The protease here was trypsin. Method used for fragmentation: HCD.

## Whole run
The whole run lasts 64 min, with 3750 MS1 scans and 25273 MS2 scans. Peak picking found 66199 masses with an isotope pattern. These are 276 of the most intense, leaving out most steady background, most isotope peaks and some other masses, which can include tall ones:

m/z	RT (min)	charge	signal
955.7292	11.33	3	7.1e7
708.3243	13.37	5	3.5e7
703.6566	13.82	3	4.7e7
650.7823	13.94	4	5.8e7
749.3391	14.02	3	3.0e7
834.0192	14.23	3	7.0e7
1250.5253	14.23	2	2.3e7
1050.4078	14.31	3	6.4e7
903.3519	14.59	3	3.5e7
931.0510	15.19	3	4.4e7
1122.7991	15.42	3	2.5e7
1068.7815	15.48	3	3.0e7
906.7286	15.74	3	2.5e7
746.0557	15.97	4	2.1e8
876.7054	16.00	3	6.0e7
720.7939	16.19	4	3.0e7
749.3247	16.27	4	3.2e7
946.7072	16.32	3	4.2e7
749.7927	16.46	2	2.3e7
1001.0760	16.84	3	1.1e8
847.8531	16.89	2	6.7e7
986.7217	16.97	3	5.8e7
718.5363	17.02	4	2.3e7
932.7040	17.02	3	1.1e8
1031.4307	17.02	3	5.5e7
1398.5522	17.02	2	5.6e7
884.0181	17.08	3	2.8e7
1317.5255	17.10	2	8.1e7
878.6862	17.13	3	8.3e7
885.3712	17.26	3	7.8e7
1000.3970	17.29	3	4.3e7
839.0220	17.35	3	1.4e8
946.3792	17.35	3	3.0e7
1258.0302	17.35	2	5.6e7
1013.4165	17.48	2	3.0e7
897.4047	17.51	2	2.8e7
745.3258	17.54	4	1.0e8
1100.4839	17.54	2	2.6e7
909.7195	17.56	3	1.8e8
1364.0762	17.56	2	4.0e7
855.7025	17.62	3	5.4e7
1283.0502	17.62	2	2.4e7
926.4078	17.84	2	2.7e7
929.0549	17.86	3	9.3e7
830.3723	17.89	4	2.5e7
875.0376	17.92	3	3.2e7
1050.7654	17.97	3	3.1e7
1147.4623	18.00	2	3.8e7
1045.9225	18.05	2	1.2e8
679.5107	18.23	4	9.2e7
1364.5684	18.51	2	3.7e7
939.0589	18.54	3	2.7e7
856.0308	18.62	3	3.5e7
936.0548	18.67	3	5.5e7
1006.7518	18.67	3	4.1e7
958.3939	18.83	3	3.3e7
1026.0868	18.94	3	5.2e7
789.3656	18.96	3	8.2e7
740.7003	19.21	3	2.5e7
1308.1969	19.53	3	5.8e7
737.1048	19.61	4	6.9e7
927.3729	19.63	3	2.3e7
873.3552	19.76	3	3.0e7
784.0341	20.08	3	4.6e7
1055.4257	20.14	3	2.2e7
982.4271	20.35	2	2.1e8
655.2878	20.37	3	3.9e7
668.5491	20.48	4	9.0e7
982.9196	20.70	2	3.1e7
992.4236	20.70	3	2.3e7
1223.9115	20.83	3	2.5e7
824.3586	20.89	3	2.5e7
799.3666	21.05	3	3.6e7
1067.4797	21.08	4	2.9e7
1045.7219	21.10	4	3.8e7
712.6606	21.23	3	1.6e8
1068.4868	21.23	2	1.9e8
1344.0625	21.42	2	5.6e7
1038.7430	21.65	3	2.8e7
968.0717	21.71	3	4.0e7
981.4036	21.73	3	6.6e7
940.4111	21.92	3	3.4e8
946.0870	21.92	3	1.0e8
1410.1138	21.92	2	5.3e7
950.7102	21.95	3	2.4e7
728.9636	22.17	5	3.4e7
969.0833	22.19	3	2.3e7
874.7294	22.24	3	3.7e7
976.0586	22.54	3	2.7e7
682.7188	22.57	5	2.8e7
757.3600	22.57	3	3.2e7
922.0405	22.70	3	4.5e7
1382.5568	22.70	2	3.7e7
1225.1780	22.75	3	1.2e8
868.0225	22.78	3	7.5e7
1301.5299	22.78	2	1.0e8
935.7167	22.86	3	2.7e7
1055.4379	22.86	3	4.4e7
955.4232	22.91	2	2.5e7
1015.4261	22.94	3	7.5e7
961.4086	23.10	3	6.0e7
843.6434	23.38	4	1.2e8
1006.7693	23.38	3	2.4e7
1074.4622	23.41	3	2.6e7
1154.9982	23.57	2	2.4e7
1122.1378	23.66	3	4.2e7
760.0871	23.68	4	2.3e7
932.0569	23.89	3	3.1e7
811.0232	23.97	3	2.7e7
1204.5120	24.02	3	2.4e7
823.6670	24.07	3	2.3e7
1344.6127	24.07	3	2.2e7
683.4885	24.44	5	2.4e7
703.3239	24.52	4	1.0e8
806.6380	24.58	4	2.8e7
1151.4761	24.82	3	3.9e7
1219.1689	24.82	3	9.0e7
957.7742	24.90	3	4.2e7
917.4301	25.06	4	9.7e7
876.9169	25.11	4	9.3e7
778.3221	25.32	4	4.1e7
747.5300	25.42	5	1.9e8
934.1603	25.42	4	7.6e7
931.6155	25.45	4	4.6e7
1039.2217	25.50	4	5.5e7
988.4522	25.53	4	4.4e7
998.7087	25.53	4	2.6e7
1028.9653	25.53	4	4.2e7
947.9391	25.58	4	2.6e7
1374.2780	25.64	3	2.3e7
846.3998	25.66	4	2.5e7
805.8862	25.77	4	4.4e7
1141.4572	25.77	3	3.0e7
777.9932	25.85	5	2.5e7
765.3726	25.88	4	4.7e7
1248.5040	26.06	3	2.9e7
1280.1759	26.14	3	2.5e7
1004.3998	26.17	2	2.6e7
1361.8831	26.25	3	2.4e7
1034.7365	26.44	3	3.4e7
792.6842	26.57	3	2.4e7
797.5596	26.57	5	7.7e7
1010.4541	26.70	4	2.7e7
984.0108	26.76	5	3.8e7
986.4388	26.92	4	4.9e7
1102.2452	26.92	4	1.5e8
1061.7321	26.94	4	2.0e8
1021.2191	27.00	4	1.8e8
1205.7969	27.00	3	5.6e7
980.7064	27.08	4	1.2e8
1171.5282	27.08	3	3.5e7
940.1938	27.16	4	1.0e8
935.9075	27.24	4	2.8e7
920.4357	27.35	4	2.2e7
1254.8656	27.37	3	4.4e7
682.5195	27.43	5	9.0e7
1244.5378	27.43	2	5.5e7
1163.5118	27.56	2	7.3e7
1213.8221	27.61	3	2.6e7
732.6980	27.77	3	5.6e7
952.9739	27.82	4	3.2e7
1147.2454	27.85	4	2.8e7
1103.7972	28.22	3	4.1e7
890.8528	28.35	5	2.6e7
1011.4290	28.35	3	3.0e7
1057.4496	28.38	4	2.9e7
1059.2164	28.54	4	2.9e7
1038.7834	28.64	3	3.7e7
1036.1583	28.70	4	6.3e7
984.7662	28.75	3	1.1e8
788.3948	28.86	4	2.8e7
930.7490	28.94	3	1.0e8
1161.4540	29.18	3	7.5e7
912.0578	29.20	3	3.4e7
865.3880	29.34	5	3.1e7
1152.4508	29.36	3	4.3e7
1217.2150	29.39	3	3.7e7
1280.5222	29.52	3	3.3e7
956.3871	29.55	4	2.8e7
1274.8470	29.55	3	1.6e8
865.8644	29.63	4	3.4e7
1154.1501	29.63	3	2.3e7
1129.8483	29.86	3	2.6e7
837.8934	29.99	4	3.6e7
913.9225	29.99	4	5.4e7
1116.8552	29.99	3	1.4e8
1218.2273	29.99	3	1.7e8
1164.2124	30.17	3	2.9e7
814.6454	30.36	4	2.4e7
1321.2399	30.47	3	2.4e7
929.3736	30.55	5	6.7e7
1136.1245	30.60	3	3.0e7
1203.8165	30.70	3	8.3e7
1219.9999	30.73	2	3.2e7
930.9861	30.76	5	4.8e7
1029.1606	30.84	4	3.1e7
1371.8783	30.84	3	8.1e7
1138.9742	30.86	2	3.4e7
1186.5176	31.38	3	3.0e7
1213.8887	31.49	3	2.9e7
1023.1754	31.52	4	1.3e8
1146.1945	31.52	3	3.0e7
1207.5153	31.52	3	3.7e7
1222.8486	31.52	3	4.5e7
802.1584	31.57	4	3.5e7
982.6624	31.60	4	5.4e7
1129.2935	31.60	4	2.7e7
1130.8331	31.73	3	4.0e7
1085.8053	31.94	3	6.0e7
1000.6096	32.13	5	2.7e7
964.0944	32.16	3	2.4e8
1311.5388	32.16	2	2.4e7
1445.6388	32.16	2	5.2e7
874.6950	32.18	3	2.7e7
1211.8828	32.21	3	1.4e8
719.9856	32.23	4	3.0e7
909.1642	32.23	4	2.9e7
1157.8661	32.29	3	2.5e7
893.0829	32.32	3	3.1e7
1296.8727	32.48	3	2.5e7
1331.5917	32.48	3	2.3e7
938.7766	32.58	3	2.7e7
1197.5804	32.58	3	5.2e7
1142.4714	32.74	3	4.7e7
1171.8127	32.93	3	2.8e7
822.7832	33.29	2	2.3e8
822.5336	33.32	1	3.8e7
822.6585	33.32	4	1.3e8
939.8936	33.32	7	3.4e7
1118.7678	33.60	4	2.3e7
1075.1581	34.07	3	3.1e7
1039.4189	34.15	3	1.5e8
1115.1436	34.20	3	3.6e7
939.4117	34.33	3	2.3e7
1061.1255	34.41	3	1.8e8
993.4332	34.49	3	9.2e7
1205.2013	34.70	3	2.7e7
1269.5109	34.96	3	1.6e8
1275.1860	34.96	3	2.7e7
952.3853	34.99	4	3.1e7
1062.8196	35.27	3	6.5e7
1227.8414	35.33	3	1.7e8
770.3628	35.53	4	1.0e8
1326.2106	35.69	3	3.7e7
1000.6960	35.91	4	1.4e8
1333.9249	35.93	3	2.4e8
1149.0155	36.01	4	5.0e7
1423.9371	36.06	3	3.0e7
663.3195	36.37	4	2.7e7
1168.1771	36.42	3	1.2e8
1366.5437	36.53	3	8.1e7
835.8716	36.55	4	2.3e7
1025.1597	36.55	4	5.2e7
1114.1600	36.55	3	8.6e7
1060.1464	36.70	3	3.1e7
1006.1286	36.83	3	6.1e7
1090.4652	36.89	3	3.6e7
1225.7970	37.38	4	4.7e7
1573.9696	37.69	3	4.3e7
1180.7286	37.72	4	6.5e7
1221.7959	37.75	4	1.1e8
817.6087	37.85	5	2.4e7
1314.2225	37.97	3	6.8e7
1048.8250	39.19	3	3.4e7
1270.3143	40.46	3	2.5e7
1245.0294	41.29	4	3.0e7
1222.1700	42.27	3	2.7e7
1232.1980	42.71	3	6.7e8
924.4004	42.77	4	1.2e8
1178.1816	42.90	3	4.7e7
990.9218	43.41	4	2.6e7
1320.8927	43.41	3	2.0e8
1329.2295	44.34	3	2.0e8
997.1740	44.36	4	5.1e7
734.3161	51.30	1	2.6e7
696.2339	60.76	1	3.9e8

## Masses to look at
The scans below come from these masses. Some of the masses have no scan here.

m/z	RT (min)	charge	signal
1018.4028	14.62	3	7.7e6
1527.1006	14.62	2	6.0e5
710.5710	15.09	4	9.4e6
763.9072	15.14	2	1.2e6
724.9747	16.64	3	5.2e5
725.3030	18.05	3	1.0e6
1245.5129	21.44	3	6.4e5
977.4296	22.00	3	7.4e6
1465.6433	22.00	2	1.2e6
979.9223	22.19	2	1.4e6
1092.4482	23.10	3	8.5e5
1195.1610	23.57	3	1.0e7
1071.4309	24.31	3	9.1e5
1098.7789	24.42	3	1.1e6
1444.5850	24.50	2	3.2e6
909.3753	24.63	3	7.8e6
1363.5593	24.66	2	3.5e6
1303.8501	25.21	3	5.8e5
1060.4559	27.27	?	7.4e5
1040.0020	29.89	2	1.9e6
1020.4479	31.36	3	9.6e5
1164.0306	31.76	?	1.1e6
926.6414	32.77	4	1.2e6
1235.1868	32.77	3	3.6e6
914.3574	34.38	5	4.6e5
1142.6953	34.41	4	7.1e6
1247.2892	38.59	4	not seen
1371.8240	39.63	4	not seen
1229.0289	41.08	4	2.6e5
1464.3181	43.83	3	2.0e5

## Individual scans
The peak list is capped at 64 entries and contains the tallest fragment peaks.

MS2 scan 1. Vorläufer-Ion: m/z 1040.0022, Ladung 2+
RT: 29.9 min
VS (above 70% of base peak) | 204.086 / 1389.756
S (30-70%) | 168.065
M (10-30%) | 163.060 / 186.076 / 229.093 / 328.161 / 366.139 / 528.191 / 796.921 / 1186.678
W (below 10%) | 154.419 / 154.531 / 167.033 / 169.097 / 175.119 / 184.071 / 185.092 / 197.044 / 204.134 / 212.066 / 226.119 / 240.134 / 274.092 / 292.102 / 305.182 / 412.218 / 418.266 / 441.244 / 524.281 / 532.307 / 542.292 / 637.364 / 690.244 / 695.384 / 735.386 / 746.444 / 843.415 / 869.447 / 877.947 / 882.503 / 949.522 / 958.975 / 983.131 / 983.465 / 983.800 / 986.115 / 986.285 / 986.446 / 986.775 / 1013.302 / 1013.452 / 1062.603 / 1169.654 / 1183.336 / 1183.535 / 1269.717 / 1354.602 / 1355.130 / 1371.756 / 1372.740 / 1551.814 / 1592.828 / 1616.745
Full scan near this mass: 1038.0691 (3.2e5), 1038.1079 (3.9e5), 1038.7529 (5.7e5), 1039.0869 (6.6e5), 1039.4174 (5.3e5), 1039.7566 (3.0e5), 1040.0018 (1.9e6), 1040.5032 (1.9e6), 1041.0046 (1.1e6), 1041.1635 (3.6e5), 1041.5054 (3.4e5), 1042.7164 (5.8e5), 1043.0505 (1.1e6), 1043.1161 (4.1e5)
First choice: NNVITLNITGK with an N-glycan of about 892 Da, composition not settled
Probability correct: 0.90
Explained peaks: 168.065 [HexNAc-2H2O], 186.076 [HexNAc-H2O], 204.086 [HexNAc], 204.134 [y(2)+], 212.066 [b(2)-NH3+], 229.093 [b(2)+], 305.182 [y(3)+], 328.161 [b(3)+], 366.139 [HexHexNAc], 418.266 [y(4)+], 441.244 [b(4)+], 524.281 [b(5)-H2O+], 528.191 [Hex2HexNAc], 532.307 [y(5)+], 542.292 [b(5)+], 637.364 [b(6)-H2O+], 695.384 [Y1++], 746.444 [y(7)+], 796.921 [Y2++], 877.947 [Y3++], 882.503 [b(8)+], 958.975 [Y4++], 1186.678 [Y0+], 1389.756 [Y1+], 1592.828 [Y2+]

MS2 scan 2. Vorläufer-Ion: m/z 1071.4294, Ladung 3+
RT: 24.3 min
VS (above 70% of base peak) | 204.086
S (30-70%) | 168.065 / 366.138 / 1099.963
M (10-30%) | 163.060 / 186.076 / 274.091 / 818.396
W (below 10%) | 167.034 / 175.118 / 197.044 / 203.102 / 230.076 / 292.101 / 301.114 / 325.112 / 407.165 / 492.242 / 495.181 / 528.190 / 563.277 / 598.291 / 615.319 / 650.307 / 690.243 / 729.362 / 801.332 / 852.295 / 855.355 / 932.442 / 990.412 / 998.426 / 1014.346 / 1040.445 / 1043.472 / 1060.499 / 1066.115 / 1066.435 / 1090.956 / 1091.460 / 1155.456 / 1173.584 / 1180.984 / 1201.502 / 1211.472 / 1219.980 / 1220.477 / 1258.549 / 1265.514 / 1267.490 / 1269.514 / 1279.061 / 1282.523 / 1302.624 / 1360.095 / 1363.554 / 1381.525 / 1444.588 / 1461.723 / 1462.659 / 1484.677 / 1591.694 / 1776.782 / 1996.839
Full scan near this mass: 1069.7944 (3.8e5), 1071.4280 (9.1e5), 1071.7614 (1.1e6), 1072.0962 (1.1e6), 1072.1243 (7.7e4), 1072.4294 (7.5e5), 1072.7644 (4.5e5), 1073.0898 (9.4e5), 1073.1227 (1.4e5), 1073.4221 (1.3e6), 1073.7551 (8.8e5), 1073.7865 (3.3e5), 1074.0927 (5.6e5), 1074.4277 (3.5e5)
First choice: NDAGSYEC[Carbamidomethyl]EIQNPASANR carrying about 1216 Da of N-glycan of unsettled composition
Probability correct: 0.90
Explained peaks: 168.065 [HexNAc-2H2O], 175.118 [y(1)+], 186.076 [HexNAc-H2O], 204.086 [HexNAc], 230.076 [b(2)+], 301.114 [b(3)+], 366.138 [HexHexNAc], 528.190 [Hex2HexNAc], 598.291 [y(6)-NH3+], 615.319 [y(6)+], 729.362 [y(7)+], 801.332 [Y2+++], 855.355 [Y3+++], 998.426 [Y0++], 1099.963 [Y1++], 1201.502 [Y2++], 1267.490 [b(11)+], 1282.523 [Y3++], 1363.554 [Y4++], 1381.525 [b(12)+], 1444.588 [Y5++]

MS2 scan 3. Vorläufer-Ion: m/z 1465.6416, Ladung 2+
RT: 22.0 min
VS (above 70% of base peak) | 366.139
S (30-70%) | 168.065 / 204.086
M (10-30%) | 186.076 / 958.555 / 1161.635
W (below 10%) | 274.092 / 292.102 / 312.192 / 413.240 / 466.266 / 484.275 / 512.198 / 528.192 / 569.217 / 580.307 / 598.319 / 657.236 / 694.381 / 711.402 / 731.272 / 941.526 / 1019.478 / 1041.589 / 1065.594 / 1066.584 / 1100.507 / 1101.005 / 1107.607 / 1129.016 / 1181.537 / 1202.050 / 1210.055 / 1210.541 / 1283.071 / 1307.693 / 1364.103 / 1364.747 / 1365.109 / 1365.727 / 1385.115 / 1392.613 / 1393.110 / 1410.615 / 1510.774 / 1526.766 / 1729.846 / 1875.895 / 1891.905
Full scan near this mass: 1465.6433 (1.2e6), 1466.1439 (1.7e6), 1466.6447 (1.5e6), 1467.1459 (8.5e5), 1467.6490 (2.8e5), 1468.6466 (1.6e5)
First choice: TPLTANITK, glycosylated (about 1972 Da of glycan, composition uncertain)
Probability correct: 0.90
Explained peaks: 168.065 [HexNAc-2H2O], 186.076 [HexNAc-H2O], 204.086 [HexNAc], 312.192 [b(3)+], 366.139 [HexHexNAc], 413.240 [b(4)+], 466.266 [b(5)-H2O+], 484.275 [b(5)+], 512.198 [HexHexNAcFuc], 528.192 [Hex2HexNAc], 580.307 [b(6)-H2O+], 598.319 [b(6)+], 694.381 [b(7)-NH3+], 711.402 [b(7)+], 958.555 [Y0+], 1161.635 [Y1+], 1307.693 [Y1+Fuc+], 1510.774 [Y2+Fuc+], 1526.766 [Y3+]

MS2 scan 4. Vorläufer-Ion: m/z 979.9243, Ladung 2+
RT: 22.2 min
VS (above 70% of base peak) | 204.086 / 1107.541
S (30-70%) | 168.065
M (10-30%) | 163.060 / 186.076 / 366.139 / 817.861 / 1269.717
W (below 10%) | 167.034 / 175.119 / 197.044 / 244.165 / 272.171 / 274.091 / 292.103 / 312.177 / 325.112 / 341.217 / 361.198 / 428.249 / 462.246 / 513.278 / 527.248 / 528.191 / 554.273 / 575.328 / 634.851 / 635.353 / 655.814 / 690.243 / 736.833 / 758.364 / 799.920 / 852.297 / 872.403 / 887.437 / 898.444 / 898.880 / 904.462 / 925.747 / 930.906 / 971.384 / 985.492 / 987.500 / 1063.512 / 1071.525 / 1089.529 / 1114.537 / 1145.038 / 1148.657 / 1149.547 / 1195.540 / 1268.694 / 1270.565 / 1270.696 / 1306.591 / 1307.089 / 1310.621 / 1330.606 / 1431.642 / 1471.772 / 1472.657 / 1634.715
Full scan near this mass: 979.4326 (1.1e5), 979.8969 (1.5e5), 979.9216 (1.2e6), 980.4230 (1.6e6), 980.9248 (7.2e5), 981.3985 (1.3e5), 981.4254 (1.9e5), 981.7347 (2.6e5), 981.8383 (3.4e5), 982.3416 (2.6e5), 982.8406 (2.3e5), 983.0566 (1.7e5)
First choice: GASNLTWR carrying about 1054 Da of N-glycan of unsettled composition
Probability correct: 0.90
Explained peaks: 168.065 [HexNAc-2H2O], 175.119 [y(1)+], 186.076 [HexNAc-H2O], 204.086 [HexNAc], 361.198 [y(2)+], 366.139 [HexHexNAc], 462.246 [y(3)+], 527.248 [b(6)-NH3+], 528.191 [Hex2HexNAc], 554.273 [Y1++], 575.328 [y(4)+], 655.814 [Y2++], 736.833 [Y3++], 817.861 [Y4++], 898.880 [Y5++], 904.462 [Y0+], 1107.541 [Y1+], 1310.621 [Y2+], 1472.657 [Y3+], 1634.715 [Y4+]

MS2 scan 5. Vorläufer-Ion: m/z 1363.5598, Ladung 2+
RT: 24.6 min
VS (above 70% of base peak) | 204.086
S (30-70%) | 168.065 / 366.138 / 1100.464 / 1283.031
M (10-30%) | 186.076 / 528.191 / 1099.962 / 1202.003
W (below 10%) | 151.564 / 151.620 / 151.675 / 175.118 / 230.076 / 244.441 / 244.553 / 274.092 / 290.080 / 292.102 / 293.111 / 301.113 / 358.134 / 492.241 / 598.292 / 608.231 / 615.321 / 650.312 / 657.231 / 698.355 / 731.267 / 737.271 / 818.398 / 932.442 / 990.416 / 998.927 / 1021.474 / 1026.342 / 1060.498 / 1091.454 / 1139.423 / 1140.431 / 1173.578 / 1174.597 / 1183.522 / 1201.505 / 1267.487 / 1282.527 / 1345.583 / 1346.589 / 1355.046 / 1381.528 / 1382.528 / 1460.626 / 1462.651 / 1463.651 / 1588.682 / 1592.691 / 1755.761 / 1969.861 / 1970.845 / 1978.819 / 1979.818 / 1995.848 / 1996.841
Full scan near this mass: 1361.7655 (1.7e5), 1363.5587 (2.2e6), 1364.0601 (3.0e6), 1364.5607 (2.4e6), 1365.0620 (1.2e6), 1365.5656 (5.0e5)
First choice: NDAGSYEC[Carbamidomethyl]EIQNPASANR, glycosylated (about 730 Da of glycan, composition uncertain)
Probability correct: 0.90
Explained peaks: 168.065 [HexNAc-2H2O], 175.118 [y(1)+], 186.076 [HexNAc-H2O], 204.086 [HexNAc], 230.076 [b(2)+], 290.080 [internal-EC[Carbamidomethyl]], 293.111 [internal-YE], 301.113 [b(3)+], 358.134 [b(4)+], 366.138 [HexHexNAc], 528.191 [Hex2HexNAc], 598.292 [y(6)-NH3+], 608.231 [b(6)+], 615.321 [y(6)+], 737.271 [b(7)+], 1026.342 [b(9)+], 1099.962 [Y1++], 1139.423 [b(10)+], 1140.431 [b(10)+ isotope], 1201.505 [Y2++], 1267.487 [b(11)+], 1282.527 [Y3++], 1381.528 [b(12)+], 1382.528 [b(12)+ isotope], 1995.848 [Y0+]

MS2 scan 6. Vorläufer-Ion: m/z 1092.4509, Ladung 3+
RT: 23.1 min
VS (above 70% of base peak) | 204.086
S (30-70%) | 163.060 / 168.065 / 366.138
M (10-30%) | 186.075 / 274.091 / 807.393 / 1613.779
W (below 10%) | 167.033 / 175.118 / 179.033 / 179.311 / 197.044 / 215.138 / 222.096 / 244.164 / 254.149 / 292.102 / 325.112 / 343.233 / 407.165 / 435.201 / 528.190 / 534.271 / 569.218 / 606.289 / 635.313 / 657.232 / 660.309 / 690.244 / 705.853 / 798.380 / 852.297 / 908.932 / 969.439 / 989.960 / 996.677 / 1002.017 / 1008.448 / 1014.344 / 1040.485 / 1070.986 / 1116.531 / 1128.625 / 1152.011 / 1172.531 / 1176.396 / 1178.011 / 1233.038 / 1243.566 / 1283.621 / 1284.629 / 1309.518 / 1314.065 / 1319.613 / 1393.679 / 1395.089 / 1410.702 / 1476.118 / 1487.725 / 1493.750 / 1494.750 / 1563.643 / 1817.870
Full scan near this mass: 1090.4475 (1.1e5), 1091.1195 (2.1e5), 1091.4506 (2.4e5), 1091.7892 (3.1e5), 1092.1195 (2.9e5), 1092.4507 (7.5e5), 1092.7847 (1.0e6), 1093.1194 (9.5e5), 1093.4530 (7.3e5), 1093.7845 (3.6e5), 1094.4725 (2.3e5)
First choice: LTGVAGNYTVC[Carbamidomethyl]QK with an N-glycan of about 1865 Da, composition not settled
Probability correct: 0.90
Explained peaks: 168.065 [HexNAc-2H2O], 186.075 [HexNAc-H2O], 204.086 [HexNAc], 215.138 [b(2)+], 244.164 [a(3)+], 254.149 [b(3)-H2O+], 366.138 [HexHexNAc], 435.201 [y(3)+], 528.190 [Hex2HexNAc], 534.271 [y(4)+], 606.289 [Y2+++], 635.313 [y(5)+], 660.309 [Y3+++], 705.853 [Y0++], 798.380 [y(6)+], 807.393 [Y1++], 908.932 [Y2++], 969.439 [y(8)+], 989.960 [Y3++], 1040.485 [y(9)+], 1070.986 [Y4++], 1152.011 [Y5++], 1410.702 [Y0+], 1613.779 [Y1+]

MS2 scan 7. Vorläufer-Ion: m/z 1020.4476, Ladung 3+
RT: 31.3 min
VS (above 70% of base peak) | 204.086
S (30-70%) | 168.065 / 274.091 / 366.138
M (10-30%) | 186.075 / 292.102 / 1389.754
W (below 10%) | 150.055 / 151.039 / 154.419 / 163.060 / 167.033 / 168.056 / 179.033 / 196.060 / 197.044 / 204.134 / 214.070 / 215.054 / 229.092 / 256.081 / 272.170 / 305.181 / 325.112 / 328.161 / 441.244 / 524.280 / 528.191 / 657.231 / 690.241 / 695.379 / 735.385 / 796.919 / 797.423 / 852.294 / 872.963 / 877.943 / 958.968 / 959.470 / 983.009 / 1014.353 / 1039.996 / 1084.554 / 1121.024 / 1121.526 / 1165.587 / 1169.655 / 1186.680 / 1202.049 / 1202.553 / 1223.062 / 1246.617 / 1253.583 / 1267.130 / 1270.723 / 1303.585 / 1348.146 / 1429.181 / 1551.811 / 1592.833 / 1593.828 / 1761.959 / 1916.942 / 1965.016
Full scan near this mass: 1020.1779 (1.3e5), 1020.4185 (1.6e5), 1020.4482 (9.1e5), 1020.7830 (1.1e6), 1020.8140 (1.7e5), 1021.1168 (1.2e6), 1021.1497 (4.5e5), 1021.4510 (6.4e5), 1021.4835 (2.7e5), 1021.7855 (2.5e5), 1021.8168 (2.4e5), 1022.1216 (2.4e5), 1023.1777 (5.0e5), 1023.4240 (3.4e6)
First choice: NNVITLN[Glycan:HexNAc3Hex6NeuAc1]ITGK
Probability correct: 0.90
Explained peaks: 168.065 [HexNAc-2H2O], 186.075 [HexNAc-H2O], 204.086 [HexNAc], 204.134 [y(2)+], 229.092 [b(2)+], 274.091 [NeuAc-H2O], 292.102 [NeuAc], 305.181 [y(3)+], 328.161 [b(3)+], 366.138 [HexHexNAc], 441.244 [b(4)+], 524.280 [b(5)-H2O+], 528.191 [Hex2HexNAc], 657.231 [HexHexNAcNeuAc], 695.379 [Y1++], 796.919 [Y2++], 797.423 [Y2++ isotope], 877.943 [Y3++], 958.968 [Y4++], 959.470 [Y4++ isotope], 1039.996 [Y5++], 1186.680 [Y0+], 1389.754 [Y1+], 1592.833 [Y2+], 1593.828 [Y2+ isotope], 1916.942 [Y4+]

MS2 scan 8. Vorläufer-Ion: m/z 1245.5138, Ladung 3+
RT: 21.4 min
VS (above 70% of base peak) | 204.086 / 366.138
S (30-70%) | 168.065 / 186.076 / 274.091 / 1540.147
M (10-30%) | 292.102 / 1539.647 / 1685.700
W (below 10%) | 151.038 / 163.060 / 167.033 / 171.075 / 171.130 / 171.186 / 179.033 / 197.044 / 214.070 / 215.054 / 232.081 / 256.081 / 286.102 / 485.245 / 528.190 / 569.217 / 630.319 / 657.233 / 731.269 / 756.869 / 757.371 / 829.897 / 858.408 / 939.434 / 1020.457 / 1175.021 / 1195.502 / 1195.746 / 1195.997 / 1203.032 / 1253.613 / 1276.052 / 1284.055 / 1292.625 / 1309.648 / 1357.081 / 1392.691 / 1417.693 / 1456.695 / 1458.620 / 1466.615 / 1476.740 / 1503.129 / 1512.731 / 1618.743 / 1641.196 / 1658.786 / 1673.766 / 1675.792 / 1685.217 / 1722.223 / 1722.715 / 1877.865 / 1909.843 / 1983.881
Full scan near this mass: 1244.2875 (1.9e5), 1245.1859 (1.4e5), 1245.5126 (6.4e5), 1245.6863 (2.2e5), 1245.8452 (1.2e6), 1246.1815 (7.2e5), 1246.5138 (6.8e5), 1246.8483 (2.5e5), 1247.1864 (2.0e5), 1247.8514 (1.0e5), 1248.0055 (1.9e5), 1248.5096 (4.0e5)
First choice: YLYLASN[Glycan:HexNAc5Hex6Fuc1NeuAc1]HSNK
Probability correct: 0.90
Explained peaks: 168.065 [HexNAc-2H2O], 186.076 [HexNAc-H2O], 204.086 [HexNAc], 274.091 [NeuAc-H2O], 292.102 [NeuAc], 366.138 [HexHexNAc], 485.245 [y(4)+], 528.190 [Hex2HexNAc], 657.233 [HexHexNAcNeuAc], 756.869 [Y1++], 757.371 [y(7)+], 829.897 [Y1+Fuc++], 858.408 [Y2++], 939.434 [Y3++], 1020.457 [Y4++], 1309.648 [Y0+], 1512.731 [Y1+], 1658.786 [Y1+Fuc+], 1877.865 [Y3+]

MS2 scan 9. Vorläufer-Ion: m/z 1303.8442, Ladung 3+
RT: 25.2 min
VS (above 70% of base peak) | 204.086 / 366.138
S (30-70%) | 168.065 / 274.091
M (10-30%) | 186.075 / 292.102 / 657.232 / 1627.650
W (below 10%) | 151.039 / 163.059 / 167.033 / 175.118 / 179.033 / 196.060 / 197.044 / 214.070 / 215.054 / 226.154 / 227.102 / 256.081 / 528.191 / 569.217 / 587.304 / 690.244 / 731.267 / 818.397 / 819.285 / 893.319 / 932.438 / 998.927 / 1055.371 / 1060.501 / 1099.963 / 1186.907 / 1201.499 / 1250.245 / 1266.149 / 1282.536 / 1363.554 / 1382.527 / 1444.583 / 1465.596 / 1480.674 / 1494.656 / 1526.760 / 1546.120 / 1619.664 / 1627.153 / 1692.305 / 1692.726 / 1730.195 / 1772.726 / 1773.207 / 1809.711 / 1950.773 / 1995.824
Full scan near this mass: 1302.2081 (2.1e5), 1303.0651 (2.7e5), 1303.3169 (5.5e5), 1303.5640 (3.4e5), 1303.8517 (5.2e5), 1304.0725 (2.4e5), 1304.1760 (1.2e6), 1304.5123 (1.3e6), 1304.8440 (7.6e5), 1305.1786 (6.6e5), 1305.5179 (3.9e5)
First choice: no reliable match

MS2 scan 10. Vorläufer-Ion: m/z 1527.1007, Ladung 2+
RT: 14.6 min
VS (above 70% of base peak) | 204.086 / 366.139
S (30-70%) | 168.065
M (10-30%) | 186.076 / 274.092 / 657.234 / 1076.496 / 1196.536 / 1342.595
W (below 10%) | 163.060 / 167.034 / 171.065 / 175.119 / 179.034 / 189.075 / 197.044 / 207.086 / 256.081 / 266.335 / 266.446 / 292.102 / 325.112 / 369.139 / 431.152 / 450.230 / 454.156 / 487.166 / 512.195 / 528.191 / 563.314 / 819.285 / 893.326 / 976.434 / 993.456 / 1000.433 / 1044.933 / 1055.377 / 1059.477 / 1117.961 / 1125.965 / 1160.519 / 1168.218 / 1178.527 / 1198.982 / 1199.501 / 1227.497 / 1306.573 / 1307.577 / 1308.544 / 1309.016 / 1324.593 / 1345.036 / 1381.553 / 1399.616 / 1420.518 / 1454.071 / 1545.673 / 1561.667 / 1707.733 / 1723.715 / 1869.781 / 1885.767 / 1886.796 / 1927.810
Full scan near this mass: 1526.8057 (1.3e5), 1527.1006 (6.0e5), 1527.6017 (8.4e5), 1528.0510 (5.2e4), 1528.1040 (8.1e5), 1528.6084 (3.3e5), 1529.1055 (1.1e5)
First choice: N[Glycan:HexNAc4Hex5Fuc1NeuAc1]NSDISSTR
Probability correct: 0.90
Explained peaks: 168.065 [HexNAc-2H2O], 175.119 [y(1)+], 186.076 [HexNAc-H2O], 204.086 [HexNAc], 274.092 [NeuAc-H2O], 292.102 [NeuAc], 366.139 [HexHexNAc], 431.152 [b(4)+], 450.230 [y(4)+], 512.195 [HexHexNAcFuc], 528.191 [Hex2HexNAc], 563.314 [y(5)+], 657.234 [HexHexNAcNeuAc], 993.456 [Y0+], 1196.536 [Y1+], 1342.595 [Y1+Fuc+], 1399.616 [Y2+], 1545.673 [Y2+Fuc+], 1561.667 [Y3+], 1723.715 [Y4+], 1885.767 [Y5+]

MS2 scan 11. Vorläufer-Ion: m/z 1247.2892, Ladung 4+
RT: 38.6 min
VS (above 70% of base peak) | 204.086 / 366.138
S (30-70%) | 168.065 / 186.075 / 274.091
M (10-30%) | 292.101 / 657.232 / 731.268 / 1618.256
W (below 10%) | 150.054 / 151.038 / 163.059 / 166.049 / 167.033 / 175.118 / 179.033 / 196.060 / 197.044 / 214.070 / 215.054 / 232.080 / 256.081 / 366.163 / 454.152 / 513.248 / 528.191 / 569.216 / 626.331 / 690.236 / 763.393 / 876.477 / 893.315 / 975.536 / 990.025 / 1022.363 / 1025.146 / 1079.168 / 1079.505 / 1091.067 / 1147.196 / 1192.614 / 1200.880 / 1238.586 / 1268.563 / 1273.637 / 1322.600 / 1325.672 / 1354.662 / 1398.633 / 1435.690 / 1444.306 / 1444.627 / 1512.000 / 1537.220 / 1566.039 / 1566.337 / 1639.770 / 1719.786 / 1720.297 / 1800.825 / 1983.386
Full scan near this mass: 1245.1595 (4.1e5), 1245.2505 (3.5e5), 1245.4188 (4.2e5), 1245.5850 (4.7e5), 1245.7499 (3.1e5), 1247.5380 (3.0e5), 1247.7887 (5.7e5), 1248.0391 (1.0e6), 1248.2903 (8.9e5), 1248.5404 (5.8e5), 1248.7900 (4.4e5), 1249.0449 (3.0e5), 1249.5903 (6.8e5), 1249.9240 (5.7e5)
First choice: NSFNISNLLVLHLSHNR carrying about 3008 Da of N-glycan of unsettled composition
Probability correct: 0.90
Explained peaks: 168.065 [HexNAc-2H2O], 175.118 [y(1)+], 186.075 [HexNAc-H2O], 204.086 [HexNAc], 274.091 [NeuAc-H2O], 292.101 [NeuAc], 366.138 [HexHexNAc], 513.248 [y(4)+], 528.191 [Hex2HexNAc], 626.331 [y(5)+], 657.232 [HexHexNAcNeuAc], 763.393 [y(6)+], 876.477 [y(7)+], 975.536 [y(8)+], 1091.067 [Y1++], 1192.614 [Y2++], 1273.637 [Y3++], 1354.662 [Y4++], 1435.690 [Y5++]

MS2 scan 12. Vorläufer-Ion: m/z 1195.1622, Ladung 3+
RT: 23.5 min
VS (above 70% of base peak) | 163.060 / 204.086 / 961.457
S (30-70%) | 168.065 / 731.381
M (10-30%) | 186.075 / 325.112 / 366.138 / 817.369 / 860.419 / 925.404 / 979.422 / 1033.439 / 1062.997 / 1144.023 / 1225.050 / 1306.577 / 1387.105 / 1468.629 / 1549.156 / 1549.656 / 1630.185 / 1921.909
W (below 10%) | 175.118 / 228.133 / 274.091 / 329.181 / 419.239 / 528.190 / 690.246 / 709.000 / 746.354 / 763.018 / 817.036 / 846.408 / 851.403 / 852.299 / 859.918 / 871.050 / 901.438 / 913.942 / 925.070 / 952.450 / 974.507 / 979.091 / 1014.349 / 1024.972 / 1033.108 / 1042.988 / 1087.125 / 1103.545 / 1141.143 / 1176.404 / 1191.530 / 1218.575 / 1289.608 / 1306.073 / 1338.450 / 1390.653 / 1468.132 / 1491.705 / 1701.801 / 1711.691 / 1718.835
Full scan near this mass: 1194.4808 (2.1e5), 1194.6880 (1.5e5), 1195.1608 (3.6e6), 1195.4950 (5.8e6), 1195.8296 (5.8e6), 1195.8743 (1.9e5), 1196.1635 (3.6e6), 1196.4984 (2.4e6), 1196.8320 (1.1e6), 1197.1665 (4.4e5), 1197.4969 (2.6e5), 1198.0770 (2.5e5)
First choice: IN[Glycan:HexNAc2Hex9]TTADEKDPTNPFR
Probability correct: 0.90
Explained peaks: 168.065 [HexNAc-2H2O], 175.118 [y(1)+], 186.075 [HexNAc-H2O], 204.086 [HexNAc], 228.133 [b(2)+], 329.181 [b(3)+], 366.138 [HexHexNAc], 419.239 [y(3)+], 528.190 [Hex2HexNAc], 709.000 [Y2+++], 731.381 [y(6)+], 746.354 [y(13)++], 763.018 [Y3+++], 817.036 [Y4+++], 817.369 [Y4+++ isotope], 846.408 [y(7)+], 859.918 [Y0++], 860.419 [Y0++ isotope], 871.050 [Y5+++], 961.457 [Y1++], 974.507 [y(8)+], 1062.997 [Y2++], 1103.545 [y(9)+], 1144.023 [Y3++], 1218.575 [y(10)+], 1225.050 [Y4++], 1289.608 [y(11)+], 1306.073 [Y5++], 1306.577 [Y5++ isotope], 1390.653 [y(12)+], 1491.705 [y(13)+], 1718.835 [Y0+], 1921.909 [Y1+]

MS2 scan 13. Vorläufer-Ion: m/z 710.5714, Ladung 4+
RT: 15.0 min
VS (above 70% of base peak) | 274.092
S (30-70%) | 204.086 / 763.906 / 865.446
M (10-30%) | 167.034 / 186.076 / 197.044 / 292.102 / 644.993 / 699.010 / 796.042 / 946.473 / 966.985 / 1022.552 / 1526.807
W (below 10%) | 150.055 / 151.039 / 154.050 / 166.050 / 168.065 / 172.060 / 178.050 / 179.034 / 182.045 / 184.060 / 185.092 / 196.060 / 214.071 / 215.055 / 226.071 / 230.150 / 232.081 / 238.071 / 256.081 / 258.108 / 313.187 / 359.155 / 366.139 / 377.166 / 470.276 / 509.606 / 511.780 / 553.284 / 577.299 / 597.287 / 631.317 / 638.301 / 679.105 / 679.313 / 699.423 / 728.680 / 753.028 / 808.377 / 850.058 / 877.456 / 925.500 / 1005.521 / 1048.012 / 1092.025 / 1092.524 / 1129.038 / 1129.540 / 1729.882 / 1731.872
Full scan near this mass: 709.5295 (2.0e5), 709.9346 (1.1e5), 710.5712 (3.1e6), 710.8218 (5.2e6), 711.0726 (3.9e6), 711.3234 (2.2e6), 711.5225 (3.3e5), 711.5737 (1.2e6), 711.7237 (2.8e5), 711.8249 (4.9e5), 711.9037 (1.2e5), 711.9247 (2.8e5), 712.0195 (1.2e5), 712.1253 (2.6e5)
First choice: unknown

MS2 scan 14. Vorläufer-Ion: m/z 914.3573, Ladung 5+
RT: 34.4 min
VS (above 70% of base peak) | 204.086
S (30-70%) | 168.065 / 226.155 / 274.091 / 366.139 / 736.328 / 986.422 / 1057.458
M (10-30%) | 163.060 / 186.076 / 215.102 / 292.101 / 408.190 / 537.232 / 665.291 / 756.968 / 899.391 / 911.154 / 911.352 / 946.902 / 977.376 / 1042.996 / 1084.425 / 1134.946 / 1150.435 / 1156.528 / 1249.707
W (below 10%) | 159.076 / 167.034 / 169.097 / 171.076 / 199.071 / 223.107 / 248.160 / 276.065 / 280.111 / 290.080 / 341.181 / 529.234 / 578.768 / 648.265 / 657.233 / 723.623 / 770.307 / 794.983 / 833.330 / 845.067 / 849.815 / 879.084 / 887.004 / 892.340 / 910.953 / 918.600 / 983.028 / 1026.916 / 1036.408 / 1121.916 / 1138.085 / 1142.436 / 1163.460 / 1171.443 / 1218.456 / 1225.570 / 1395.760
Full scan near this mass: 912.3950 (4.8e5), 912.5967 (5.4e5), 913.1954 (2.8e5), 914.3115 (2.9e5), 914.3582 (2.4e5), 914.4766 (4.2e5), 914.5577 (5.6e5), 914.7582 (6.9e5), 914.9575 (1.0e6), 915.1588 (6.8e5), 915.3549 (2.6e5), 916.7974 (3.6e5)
First choice: VDPKPFYEAC[Carbamidomethyl]VHDSC[Carbamidomethyl]SC[Carbamidomethyl]DTGGDC[Carbamidomethyl]EC[Carbamidomethyl]FC[Carbamidomethyl]SAVASYAQEC[Carbamidomethyl]TK
Probability correct: 0.90
Explained peaks: 159.076 [internal-TG], 215.102 [b(2)+], 226.155 [internal-PK], 248.160 [y(2)+], 276.065 [internal-C[Carbamidomethyl]D], 290.080 [internal-C[Carbamidomethyl]E], 341.181 [internal-DPK], 408.190 [y(3)+], 529.234 [y(9)++], 537.232 [y(4)+], 578.768 [y(10)++], 648.265 [y(5)-NH3+], 665.291 [y(5)+], 736.328 [y(6)+], 756.968 [b(19)+++], 794.983 [b(21)+++], 833.330 [b(22)+++], 899.391 [y(7)+], 910.953 [precursor-NH3^5], 911.154 [precursor-NH3^5 isotope], 911.352 [precursor-NH3^5 2nd isotope], 946.902 [b(16)++], 983.028 [b(25)+++], 986.422 [y(8)+], 1026.916 [b(17)++], 1057.458 [y(9)+], 1084.425 [b(18)++], 1121.916 [y(19)++], 1134.946 [b(19)++], 1138.085 [b(29)+++], 1150.435 [y(20)++], 1156.528 [y(10)+], 1163.460 [b(20)++]

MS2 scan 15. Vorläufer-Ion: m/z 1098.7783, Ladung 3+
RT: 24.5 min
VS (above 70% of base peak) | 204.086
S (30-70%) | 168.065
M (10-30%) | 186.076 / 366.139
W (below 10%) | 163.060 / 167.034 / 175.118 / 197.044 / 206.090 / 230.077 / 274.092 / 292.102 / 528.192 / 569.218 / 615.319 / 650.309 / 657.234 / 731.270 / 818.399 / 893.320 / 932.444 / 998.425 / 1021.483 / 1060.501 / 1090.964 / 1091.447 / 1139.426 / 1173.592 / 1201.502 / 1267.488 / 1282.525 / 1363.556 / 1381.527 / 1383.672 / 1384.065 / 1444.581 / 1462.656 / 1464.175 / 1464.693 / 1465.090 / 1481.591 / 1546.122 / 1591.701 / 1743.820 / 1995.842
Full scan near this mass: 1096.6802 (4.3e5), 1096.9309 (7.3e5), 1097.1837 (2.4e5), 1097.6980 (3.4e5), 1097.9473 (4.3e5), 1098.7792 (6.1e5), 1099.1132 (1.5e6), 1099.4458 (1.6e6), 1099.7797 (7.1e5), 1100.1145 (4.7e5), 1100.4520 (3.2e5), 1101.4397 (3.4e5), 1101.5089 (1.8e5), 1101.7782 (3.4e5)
First choice: NDAGSYEC[Carbamidomethyl]EIQNPASANR with an N-glycan of about 1298 Da, composition not settled
Probability correct: 0.90
Explained peaks: 168.065 [HexNAc-2H2O], 175.118 [y(1)+], 186.076 [HexNAc-H2O], 204.086 [HexNAc], 230.077 [b(2)+], 366.139 [HexHexNAc], 528.192 [Hex2HexNAc], 615.319 [y(6)+], 998.425 [Y0++], 1139.426 [b(10)+], 1201.502 [Y2++], 1267.488 [b(11)+], 1282.525 [Y3++], 1363.556 [Y4++], 1381.527 [b(12)+], 1444.581 [Y5++], 1995.842 [Y0+]

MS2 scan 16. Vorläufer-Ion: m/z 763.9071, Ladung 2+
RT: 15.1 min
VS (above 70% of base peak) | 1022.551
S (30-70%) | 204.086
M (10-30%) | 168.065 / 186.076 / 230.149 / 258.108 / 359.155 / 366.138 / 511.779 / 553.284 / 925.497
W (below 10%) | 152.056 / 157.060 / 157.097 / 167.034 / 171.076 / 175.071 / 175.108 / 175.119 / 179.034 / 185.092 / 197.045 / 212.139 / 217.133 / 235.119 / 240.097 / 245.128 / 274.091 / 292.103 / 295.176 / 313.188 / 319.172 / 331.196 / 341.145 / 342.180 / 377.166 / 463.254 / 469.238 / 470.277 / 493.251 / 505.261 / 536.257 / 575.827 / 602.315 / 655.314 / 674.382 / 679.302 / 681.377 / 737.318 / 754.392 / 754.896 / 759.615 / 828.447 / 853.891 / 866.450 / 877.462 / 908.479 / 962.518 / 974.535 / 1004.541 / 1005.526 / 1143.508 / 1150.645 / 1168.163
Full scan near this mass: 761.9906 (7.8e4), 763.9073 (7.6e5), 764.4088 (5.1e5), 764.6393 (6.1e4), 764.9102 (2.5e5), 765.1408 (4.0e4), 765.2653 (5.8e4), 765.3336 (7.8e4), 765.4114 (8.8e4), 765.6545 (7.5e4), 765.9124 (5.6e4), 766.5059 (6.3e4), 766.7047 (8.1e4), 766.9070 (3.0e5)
First choice: SSTTKPPFKPHGSR
Probability correct: 0.99
Explained peaks: 157.060 [b(2)-H2O+], 175.071 [b(2)+], 175.119 [y(1)+], 212.139 [internal-TK-H2O], 217.133 [internal-PF-CO], 230.149 [internal-TK], 235.119 [internal-PH], 245.128 [internal-PF], 258.108 [b(3)-H2O+], 313.188 [internal-TTK-H2O], 319.172 [y(3)+], 331.196 [internal-TTK], 342.180 [internal-PPF], 359.155 [b(4)-H2O+], 377.166 [b(4)+], 463.254 [y(8)++], 470.277 [internal-KPPF], 505.261 [b(5)+], 511.779 [y(9)++], 536.257 [y(5)-NH3+], 553.284 [y(5)+], 575.827 [y(10)++], 602.315 [b(6)+], 681.377 [y(6)+], 754.896 [precursor-H2O++], 828.447 [y(7)+], 908.479 [y(8)-NH3+], 925.497 [y(8)+], 974.535 [b(9)+], 1004.541 [y(9)-H2O+], 1005.526 [y(9)-NH3+], 1022.551 [y(9)+], 1150.645 [y(10)+]

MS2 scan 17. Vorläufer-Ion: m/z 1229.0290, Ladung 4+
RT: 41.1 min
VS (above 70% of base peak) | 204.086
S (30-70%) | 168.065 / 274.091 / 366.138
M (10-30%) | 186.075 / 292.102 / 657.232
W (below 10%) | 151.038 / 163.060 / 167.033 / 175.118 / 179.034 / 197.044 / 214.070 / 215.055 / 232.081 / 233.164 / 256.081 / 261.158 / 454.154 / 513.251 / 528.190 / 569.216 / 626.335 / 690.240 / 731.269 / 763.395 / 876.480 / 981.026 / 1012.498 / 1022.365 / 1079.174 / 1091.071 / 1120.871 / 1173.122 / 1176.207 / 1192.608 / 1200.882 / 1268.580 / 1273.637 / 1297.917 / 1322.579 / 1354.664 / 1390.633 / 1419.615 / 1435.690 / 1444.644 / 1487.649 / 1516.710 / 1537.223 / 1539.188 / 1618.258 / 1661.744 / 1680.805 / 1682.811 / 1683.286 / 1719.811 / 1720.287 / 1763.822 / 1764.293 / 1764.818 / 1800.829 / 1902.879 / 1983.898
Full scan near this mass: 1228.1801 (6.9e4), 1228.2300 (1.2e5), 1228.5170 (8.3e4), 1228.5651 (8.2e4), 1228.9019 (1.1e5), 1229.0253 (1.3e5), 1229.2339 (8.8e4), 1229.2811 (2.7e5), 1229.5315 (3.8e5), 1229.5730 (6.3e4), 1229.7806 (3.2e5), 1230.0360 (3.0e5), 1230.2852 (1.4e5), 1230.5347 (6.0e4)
First choice: NSFN[Glycan:HexNAc6Hex7NeuAc2]ISNLLVLHLSHNR
Probability correct: 0.90
Explained peaks: 168.065 [HexNAc-2H2O], 175.118 [y(1)+], 186.075 [HexNAc-H2O], 204.086 [HexNAc], 274.091 [NeuAc-H2O], 292.102 [NeuAc], 366.138 [HexHexNAc], 513.251 [y(4)+], 528.190 [Hex2HexNAc], 626.335 [y(5)+], 657.232 [HexHexNAcNeuAc], 763.395 [y(6)+], 876.480 [y(7)+], 1091.071 [Y1++], 1192.608 [Y2++], 1273.637 [Y3++], 1354.664 [Y4++], 1435.690 [Y5++]

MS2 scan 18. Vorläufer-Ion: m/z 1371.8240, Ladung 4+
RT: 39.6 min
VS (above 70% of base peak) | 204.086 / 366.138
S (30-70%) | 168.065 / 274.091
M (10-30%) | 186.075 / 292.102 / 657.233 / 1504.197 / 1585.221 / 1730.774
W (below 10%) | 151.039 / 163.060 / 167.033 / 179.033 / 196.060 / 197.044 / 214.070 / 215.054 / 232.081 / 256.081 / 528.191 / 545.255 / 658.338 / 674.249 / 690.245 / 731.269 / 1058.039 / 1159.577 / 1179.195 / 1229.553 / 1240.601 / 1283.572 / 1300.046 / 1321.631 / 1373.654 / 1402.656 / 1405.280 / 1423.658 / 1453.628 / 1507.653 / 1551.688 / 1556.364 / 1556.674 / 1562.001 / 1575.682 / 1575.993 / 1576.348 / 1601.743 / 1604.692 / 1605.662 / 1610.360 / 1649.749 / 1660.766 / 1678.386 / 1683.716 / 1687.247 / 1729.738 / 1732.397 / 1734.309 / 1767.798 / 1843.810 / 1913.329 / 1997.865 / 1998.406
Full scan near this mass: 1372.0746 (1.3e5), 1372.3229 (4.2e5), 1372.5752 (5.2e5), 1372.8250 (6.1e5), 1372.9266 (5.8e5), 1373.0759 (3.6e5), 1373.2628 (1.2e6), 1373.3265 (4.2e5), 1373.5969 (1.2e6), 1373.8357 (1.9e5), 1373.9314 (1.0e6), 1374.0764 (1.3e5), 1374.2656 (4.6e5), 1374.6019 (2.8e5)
First choice: no reliable match

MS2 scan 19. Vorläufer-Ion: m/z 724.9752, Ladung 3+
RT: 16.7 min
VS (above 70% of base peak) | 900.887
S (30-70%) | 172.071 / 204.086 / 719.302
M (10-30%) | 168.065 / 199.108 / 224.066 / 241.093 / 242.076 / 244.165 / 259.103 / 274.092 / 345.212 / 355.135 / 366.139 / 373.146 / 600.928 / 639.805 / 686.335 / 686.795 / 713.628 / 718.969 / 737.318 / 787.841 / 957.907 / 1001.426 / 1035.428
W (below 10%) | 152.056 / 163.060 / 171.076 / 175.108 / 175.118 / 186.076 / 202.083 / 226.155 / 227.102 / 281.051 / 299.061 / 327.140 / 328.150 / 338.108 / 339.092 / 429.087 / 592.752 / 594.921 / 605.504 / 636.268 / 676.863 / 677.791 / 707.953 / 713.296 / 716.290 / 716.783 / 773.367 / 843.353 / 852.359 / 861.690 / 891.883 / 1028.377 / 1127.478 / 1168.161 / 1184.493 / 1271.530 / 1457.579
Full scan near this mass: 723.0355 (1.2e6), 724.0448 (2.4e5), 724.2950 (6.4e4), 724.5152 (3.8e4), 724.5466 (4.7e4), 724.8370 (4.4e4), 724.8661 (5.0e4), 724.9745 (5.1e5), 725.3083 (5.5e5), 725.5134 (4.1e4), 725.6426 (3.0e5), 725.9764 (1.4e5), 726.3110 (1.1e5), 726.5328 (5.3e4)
First choice: NGSNPETTTSGGC[Carbamidomethyl]HSPEDTPK
Probability correct: 0.99
Explained peaks: 172.071 [b(2)+], 199.108 [internal-TP], 202.083 [internal-SN], 226.155 [y(2)-H2O+], 227.102 [internal-PE], 241.093 [b(3)-H2O+], 242.076 [b(3)-NH3+], 244.165 [y(2)+], 259.103 [b(3)+], 328.150 [internal-PET], 345.212 [y(3)+], 355.135 [b(4)-H2O+], 373.146 [b(4)+], 592.752 [y(11)++], 636.268 [y(12)++], 677.791 [y(13)-H2O++], 686.335 [y(6)+], 686.795 [y(13)++], 718.969 [precursor-H2O+++], 719.302 [precursor-NH3+++], 737.318 [y(14)++], 773.367 [y(7)+], 787.841 [y(15)++], 843.353 [y(16)-H2O++], 852.359 [y(16)++], 891.883 [y(17)-H2O++], 900.887 [y(17)++], 957.907 [y(18)++], 1001.426 [y(19)++], 1127.478 [y(10)+], 1184.493 [y(11)+], 1271.530 [y(12)+]

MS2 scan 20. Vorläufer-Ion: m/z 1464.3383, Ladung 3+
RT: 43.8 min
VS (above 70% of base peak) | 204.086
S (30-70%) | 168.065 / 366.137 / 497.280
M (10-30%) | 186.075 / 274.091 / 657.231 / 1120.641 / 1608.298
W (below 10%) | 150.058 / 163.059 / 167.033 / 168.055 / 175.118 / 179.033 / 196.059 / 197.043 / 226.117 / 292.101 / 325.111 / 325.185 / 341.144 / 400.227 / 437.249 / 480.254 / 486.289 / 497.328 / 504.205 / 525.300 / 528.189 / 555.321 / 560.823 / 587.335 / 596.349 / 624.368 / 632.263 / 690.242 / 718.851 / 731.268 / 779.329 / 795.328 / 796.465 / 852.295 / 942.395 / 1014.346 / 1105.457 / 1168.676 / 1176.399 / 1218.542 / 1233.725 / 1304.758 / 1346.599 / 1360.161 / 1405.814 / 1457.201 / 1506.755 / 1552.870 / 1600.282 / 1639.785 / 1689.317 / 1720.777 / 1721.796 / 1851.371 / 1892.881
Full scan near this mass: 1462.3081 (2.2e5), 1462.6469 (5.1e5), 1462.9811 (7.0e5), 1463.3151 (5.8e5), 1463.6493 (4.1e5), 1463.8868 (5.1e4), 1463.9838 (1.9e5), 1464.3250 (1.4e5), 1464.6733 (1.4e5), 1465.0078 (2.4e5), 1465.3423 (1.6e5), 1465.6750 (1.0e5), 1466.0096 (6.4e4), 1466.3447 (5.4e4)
First choice: YPQDYQFYIQNFTALPLNTVVPPQR carrying about 1378 Da of N-glycan of unsettled composition
Probability correct: 0.90
Explained peaks: 168.065 [HexNAc-2H2O], 175.118 [y(1)+], 186.075 [HexNAc-H2O], 204.086 [HexNAc], 226.117 [internal-PQ], 325.185 [internal-PLN], 341.144 [internal-PQD], 366.137 [HexHexNAc], 400.227 [y(3)+], 480.254 [y(4)-NH3+], 497.280 [y(4)+], 504.205 [b(4)+], 525.300 [internal-PLNTV], 528.189 [Hex2HexNAc], 560.823 [y(10)++], 596.349 [y(5)+], 624.368 [internal-PLNTVV], 632.263 [internal-PQDYQ], 779.329 [internal-PQDYQF], 795.328 [b(6)+], 796.465 [y(7)+], 942.395 [b(7)+], 1105.457 [b(8)+], 1120.641 [y(10)+], 1218.542 [b(9)+], 1233.725 [y(11)+], 1304.758 [y(12)+], 1346.599 [b(10)+], 1405.814 [y(13)+], 1506.755 [Y0++], 1552.870 [y(14)+], 1608.298 [Y1++], 1892.881 [b(15)+]

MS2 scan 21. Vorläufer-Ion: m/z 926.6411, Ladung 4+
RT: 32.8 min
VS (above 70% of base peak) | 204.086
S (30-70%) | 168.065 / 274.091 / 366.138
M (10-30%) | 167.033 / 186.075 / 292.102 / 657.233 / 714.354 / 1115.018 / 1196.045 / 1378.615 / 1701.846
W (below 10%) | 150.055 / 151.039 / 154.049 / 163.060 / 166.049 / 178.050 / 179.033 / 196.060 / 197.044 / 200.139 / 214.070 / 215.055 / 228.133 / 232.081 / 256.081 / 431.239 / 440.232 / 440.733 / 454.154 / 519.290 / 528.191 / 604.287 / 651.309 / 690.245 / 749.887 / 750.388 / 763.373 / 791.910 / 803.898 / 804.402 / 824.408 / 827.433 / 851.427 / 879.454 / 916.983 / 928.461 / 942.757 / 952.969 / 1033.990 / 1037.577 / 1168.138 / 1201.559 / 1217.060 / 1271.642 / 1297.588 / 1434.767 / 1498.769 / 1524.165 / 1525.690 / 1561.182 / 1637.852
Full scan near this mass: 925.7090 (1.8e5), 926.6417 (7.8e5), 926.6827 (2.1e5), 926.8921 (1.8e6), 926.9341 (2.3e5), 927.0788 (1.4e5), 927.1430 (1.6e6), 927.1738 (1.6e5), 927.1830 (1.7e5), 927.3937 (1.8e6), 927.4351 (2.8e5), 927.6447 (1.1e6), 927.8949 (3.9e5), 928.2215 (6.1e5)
First choice: N[Glycan:HexNAc4Hex5NeuAc2]LSM[Oxidation]PLLPADFHK
Probability correct: 0.90
Explained peaks: 168.065 [HexNAc-2H2O], 186.075 [HexNAc-H2O], 200.139 [a(2)+], 204.086 [HexNAc], 228.133 [b(2)+], 274.091 [NeuAc-H2O], 292.102 [NeuAc], 366.138 [HexHexNAc], 431.239 [y(3)+], 519.290 [y(9)++], 528.191 [Hex2HexNAc], 657.233 [HexHexNAcNeuAc], 714.354 [y(6)+], 749.887 [Y0++], 750.388 [Y0++ isotope], 827.433 [y(7)+], 851.427 [Y1++], 952.969 [Y2++], 1033.990 [Y3++], 1037.577 [y(9)+], 1115.018 [Y4++], 1196.045 [Y5++], 1271.642 [y(11)+], 1498.769 [Y0+], 1701.846 [Y1+]

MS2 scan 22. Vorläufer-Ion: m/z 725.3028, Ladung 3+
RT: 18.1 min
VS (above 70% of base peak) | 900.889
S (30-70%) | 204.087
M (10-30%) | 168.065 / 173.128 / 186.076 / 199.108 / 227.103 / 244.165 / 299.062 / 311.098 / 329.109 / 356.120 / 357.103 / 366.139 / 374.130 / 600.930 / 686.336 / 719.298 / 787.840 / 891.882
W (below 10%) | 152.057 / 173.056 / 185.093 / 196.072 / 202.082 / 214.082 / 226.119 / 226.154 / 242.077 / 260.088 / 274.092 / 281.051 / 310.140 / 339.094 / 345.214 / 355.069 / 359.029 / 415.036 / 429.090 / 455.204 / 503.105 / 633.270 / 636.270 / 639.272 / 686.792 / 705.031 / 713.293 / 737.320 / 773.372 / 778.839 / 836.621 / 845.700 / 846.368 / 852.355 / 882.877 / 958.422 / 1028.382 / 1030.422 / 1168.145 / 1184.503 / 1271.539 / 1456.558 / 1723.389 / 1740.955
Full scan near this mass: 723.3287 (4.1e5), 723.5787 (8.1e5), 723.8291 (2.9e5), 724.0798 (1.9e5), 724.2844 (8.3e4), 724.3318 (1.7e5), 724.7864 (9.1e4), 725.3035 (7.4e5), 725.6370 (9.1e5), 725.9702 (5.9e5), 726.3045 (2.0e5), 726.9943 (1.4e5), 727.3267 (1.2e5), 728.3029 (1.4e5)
Against scan 19, the neutral mass is about 0.98 Da heavier. Recurring here: that scan's y(11)+, y(12)+, y(12)++, y(13)++, y(14)++, y(15)++, y(16)++ and y(17)++. Shifted by that mass: that scan's b(2)+ to 173.056, b(3)+ to 260.088, b(4)+ to 374.130.
First choice: N[Deamidated]GSNPETTTSGGC[Carbamidomethyl]HSPEDTPK
Probability correct: 0.98
Explained peaks: 173.056 [b(2)+], 185.093 [internal-SP], 199.108 [internal-TP], 202.082 [internal-SN], 226.154 [y(2)-H2O+], 227.103 [internal-PE], 242.077 [b(3)-H2O+], 244.165 [y(2)+], 260.088 [b(3)+], 345.214 [y(3)+], 356.120 [b(4)-H2O+], 357.103 [b(4)-NH3+], 374.130 [b(4)+], 636.270 [y(12)++], 686.336 [y(6)+], 686.792 [y(13)++], 719.298 [precursor-H2O+++], 737.320 [y(14)++], 773.372 [y(7)+], 778.839 [y(15)-H2O++], 787.840 [y(15)++], 852.355 [y(16)++], 891.882 [y(17)-H2O++], 900.889 [y(17)++], 1184.503 [y(11)+], 1271.539 [y(12)+]

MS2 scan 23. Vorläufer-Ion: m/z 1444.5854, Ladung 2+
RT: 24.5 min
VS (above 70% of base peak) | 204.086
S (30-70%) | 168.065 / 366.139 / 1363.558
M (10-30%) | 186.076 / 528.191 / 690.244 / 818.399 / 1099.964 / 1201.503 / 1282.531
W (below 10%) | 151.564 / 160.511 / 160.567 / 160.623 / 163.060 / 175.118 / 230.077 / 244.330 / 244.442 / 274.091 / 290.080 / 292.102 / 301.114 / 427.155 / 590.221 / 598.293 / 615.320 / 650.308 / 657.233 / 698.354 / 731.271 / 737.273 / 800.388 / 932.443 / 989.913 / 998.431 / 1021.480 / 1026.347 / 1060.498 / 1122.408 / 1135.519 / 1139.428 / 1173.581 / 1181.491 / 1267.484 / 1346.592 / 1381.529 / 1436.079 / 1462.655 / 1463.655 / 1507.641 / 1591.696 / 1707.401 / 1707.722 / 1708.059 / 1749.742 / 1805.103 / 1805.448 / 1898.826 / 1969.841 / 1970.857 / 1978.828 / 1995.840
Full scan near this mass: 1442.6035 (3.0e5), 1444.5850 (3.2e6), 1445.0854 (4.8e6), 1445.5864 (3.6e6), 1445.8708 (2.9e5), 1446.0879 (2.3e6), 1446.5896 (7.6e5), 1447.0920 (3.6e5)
First choice: NDAGSYEC[Carbamidomethyl]EIQNPASANR plus an N-glycan near 892 Da; its composition is open
Probability correct: 0.90
Explained peaks: 168.065 [HexNAc-2H2O], 175.118 [y(1)+], 186.076 [HexNAc-H2O], 204.086 [HexNAc], 230.077 [b(2)+], 290.080 [internal-EC[Carbamidomethyl]], 301.114 [b(3)+], 366.139 [HexHexNAc], 427.155 [b(5)-H2O+], 528.191 [Hex2HexNAc], 590.221 [b(6)-H2O+], 598.293 [y(6)-NH3+], 615.320 [y(6)+], 737.273 [b(7)+], 998.431 [Y0++], 1026.347 [b(9)+], 1099.964 [Y1++], 1122.408 [b(10)-NH3+], 1139.428 [b(10)+], 1201.503 [Y2++], 1267.484 [b(11)+], 1282.531 [Y3++], 1363.558 [Y4++], 1381.529 [b(12)+], 1749.742 [y(16)-NH3+], 1995.840 [Y0+]

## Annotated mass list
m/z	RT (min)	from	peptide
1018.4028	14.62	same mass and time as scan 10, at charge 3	N[Glycan:HexNAc4Hex5Fuc1NeuAc1]NSDISSTR
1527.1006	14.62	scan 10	N[Glycan:HexNAc4Hex5Fuc1NeuAc1]NSDISSTR
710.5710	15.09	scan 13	unlabelled
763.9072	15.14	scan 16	SSTTKPPFKPHGSR
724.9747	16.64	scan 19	NGSNPETTTSGGC[Carbamidomethyl]HSPEDTPK
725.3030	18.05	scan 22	N[Deamidated]GSNPETTTSGGC[Carbamidomethyl]HSPEDTPK
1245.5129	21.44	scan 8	YLYLASN[Glycan:HexNAc5Hex6Fuc1NeuAc1]HSNK
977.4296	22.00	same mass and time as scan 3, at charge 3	TPLTANITK plus an N-glycan near 1972 Da; its composition is open
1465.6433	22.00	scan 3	TPLTANITK with an N-glycan of about 1972 Da, composition not settled
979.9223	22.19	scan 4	GASNLTWR plus an N-glycan near 1054 Da; its composition is open
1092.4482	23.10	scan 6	LTGVAGNYTVC[Carbamidomethyl]QK carrying about 1865 Da of N-glycan of unsettled composition
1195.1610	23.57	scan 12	IN[Glycan:HexNAc2Hex9]TTADEKDPTNPFR
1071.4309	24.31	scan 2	NDAGSYEC[Carbamidomethyl]EIQNPASANR plus an N-glycan near 1216 Da; its composition is open
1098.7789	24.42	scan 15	NDAGSYEC[Carbamidomethyl]EIQNPASANR carrying about 1298 Da of N-glycan of unsettled composition
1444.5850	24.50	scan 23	NDAGSYEC[Carbamidomethyl]EIQNPASANR carrying about 892 Da of N-glycan of unsettled composition
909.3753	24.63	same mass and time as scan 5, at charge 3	NDAGSYEC[Carbamidomethyl]EIQNPASANR with an N-glycan of about 730 Da, composition not settled
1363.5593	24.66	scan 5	NDAGSYEC[Carbamidomethyl]EIQNPASANR with an N-glycan of about 730 Da, composition not settled
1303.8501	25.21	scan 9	unlabelled
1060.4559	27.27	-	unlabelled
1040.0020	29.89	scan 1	NNVITLNITGK, glycosylated (about 892 Da of glycan, composition uncertain)
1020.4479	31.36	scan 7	NNVITLN[Glycan:HexNAc3Hex6NeuAc1]ITGK
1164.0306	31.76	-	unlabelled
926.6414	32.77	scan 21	N[Glycan:HexNAc4Hex5NeuAc2]LSM[Oxidation]PLLPADFHK
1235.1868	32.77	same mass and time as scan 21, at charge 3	N[Glycan:HexNAc4Hex5NeuAc2]LSM[Oxidation]PLLPADFHK
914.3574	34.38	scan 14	VDPKPFYEAC[Carbamidomethyl]VHDSC[Carbamidomethyl]SC[Carbamidomethyl]DTGGDC[Carbamidomethyl]EC[Carbamidomethyl]FC[Carbamidomethyl]SAVASYAQEC[Carbamidomethyl]TK
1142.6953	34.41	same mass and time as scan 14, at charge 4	VDPKPFYEAC[Carbamidomethyl]VHDSC[Carbamidomethyl]SC[Carbamidomethyl]DTGGDC[Carbamidomethyl]EC[Carbamidomethyl]FC[Carbamidomethyl]SAVASYAQEC[Carbamidomethyl]TK
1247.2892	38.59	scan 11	NSFNISNLLVLHLSHNR plus an N-glycan near 3008 Da; its composition is open
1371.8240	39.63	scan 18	unlabelled
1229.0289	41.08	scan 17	NSFN[Glycan:HexNAc6Hex7NeuAc2]ISNLLVLHLSHNR
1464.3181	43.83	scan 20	YPQDYQFYIQNFTALPLNTVVPPQR carrying about 1378 Da of N-glycan of unsettled composition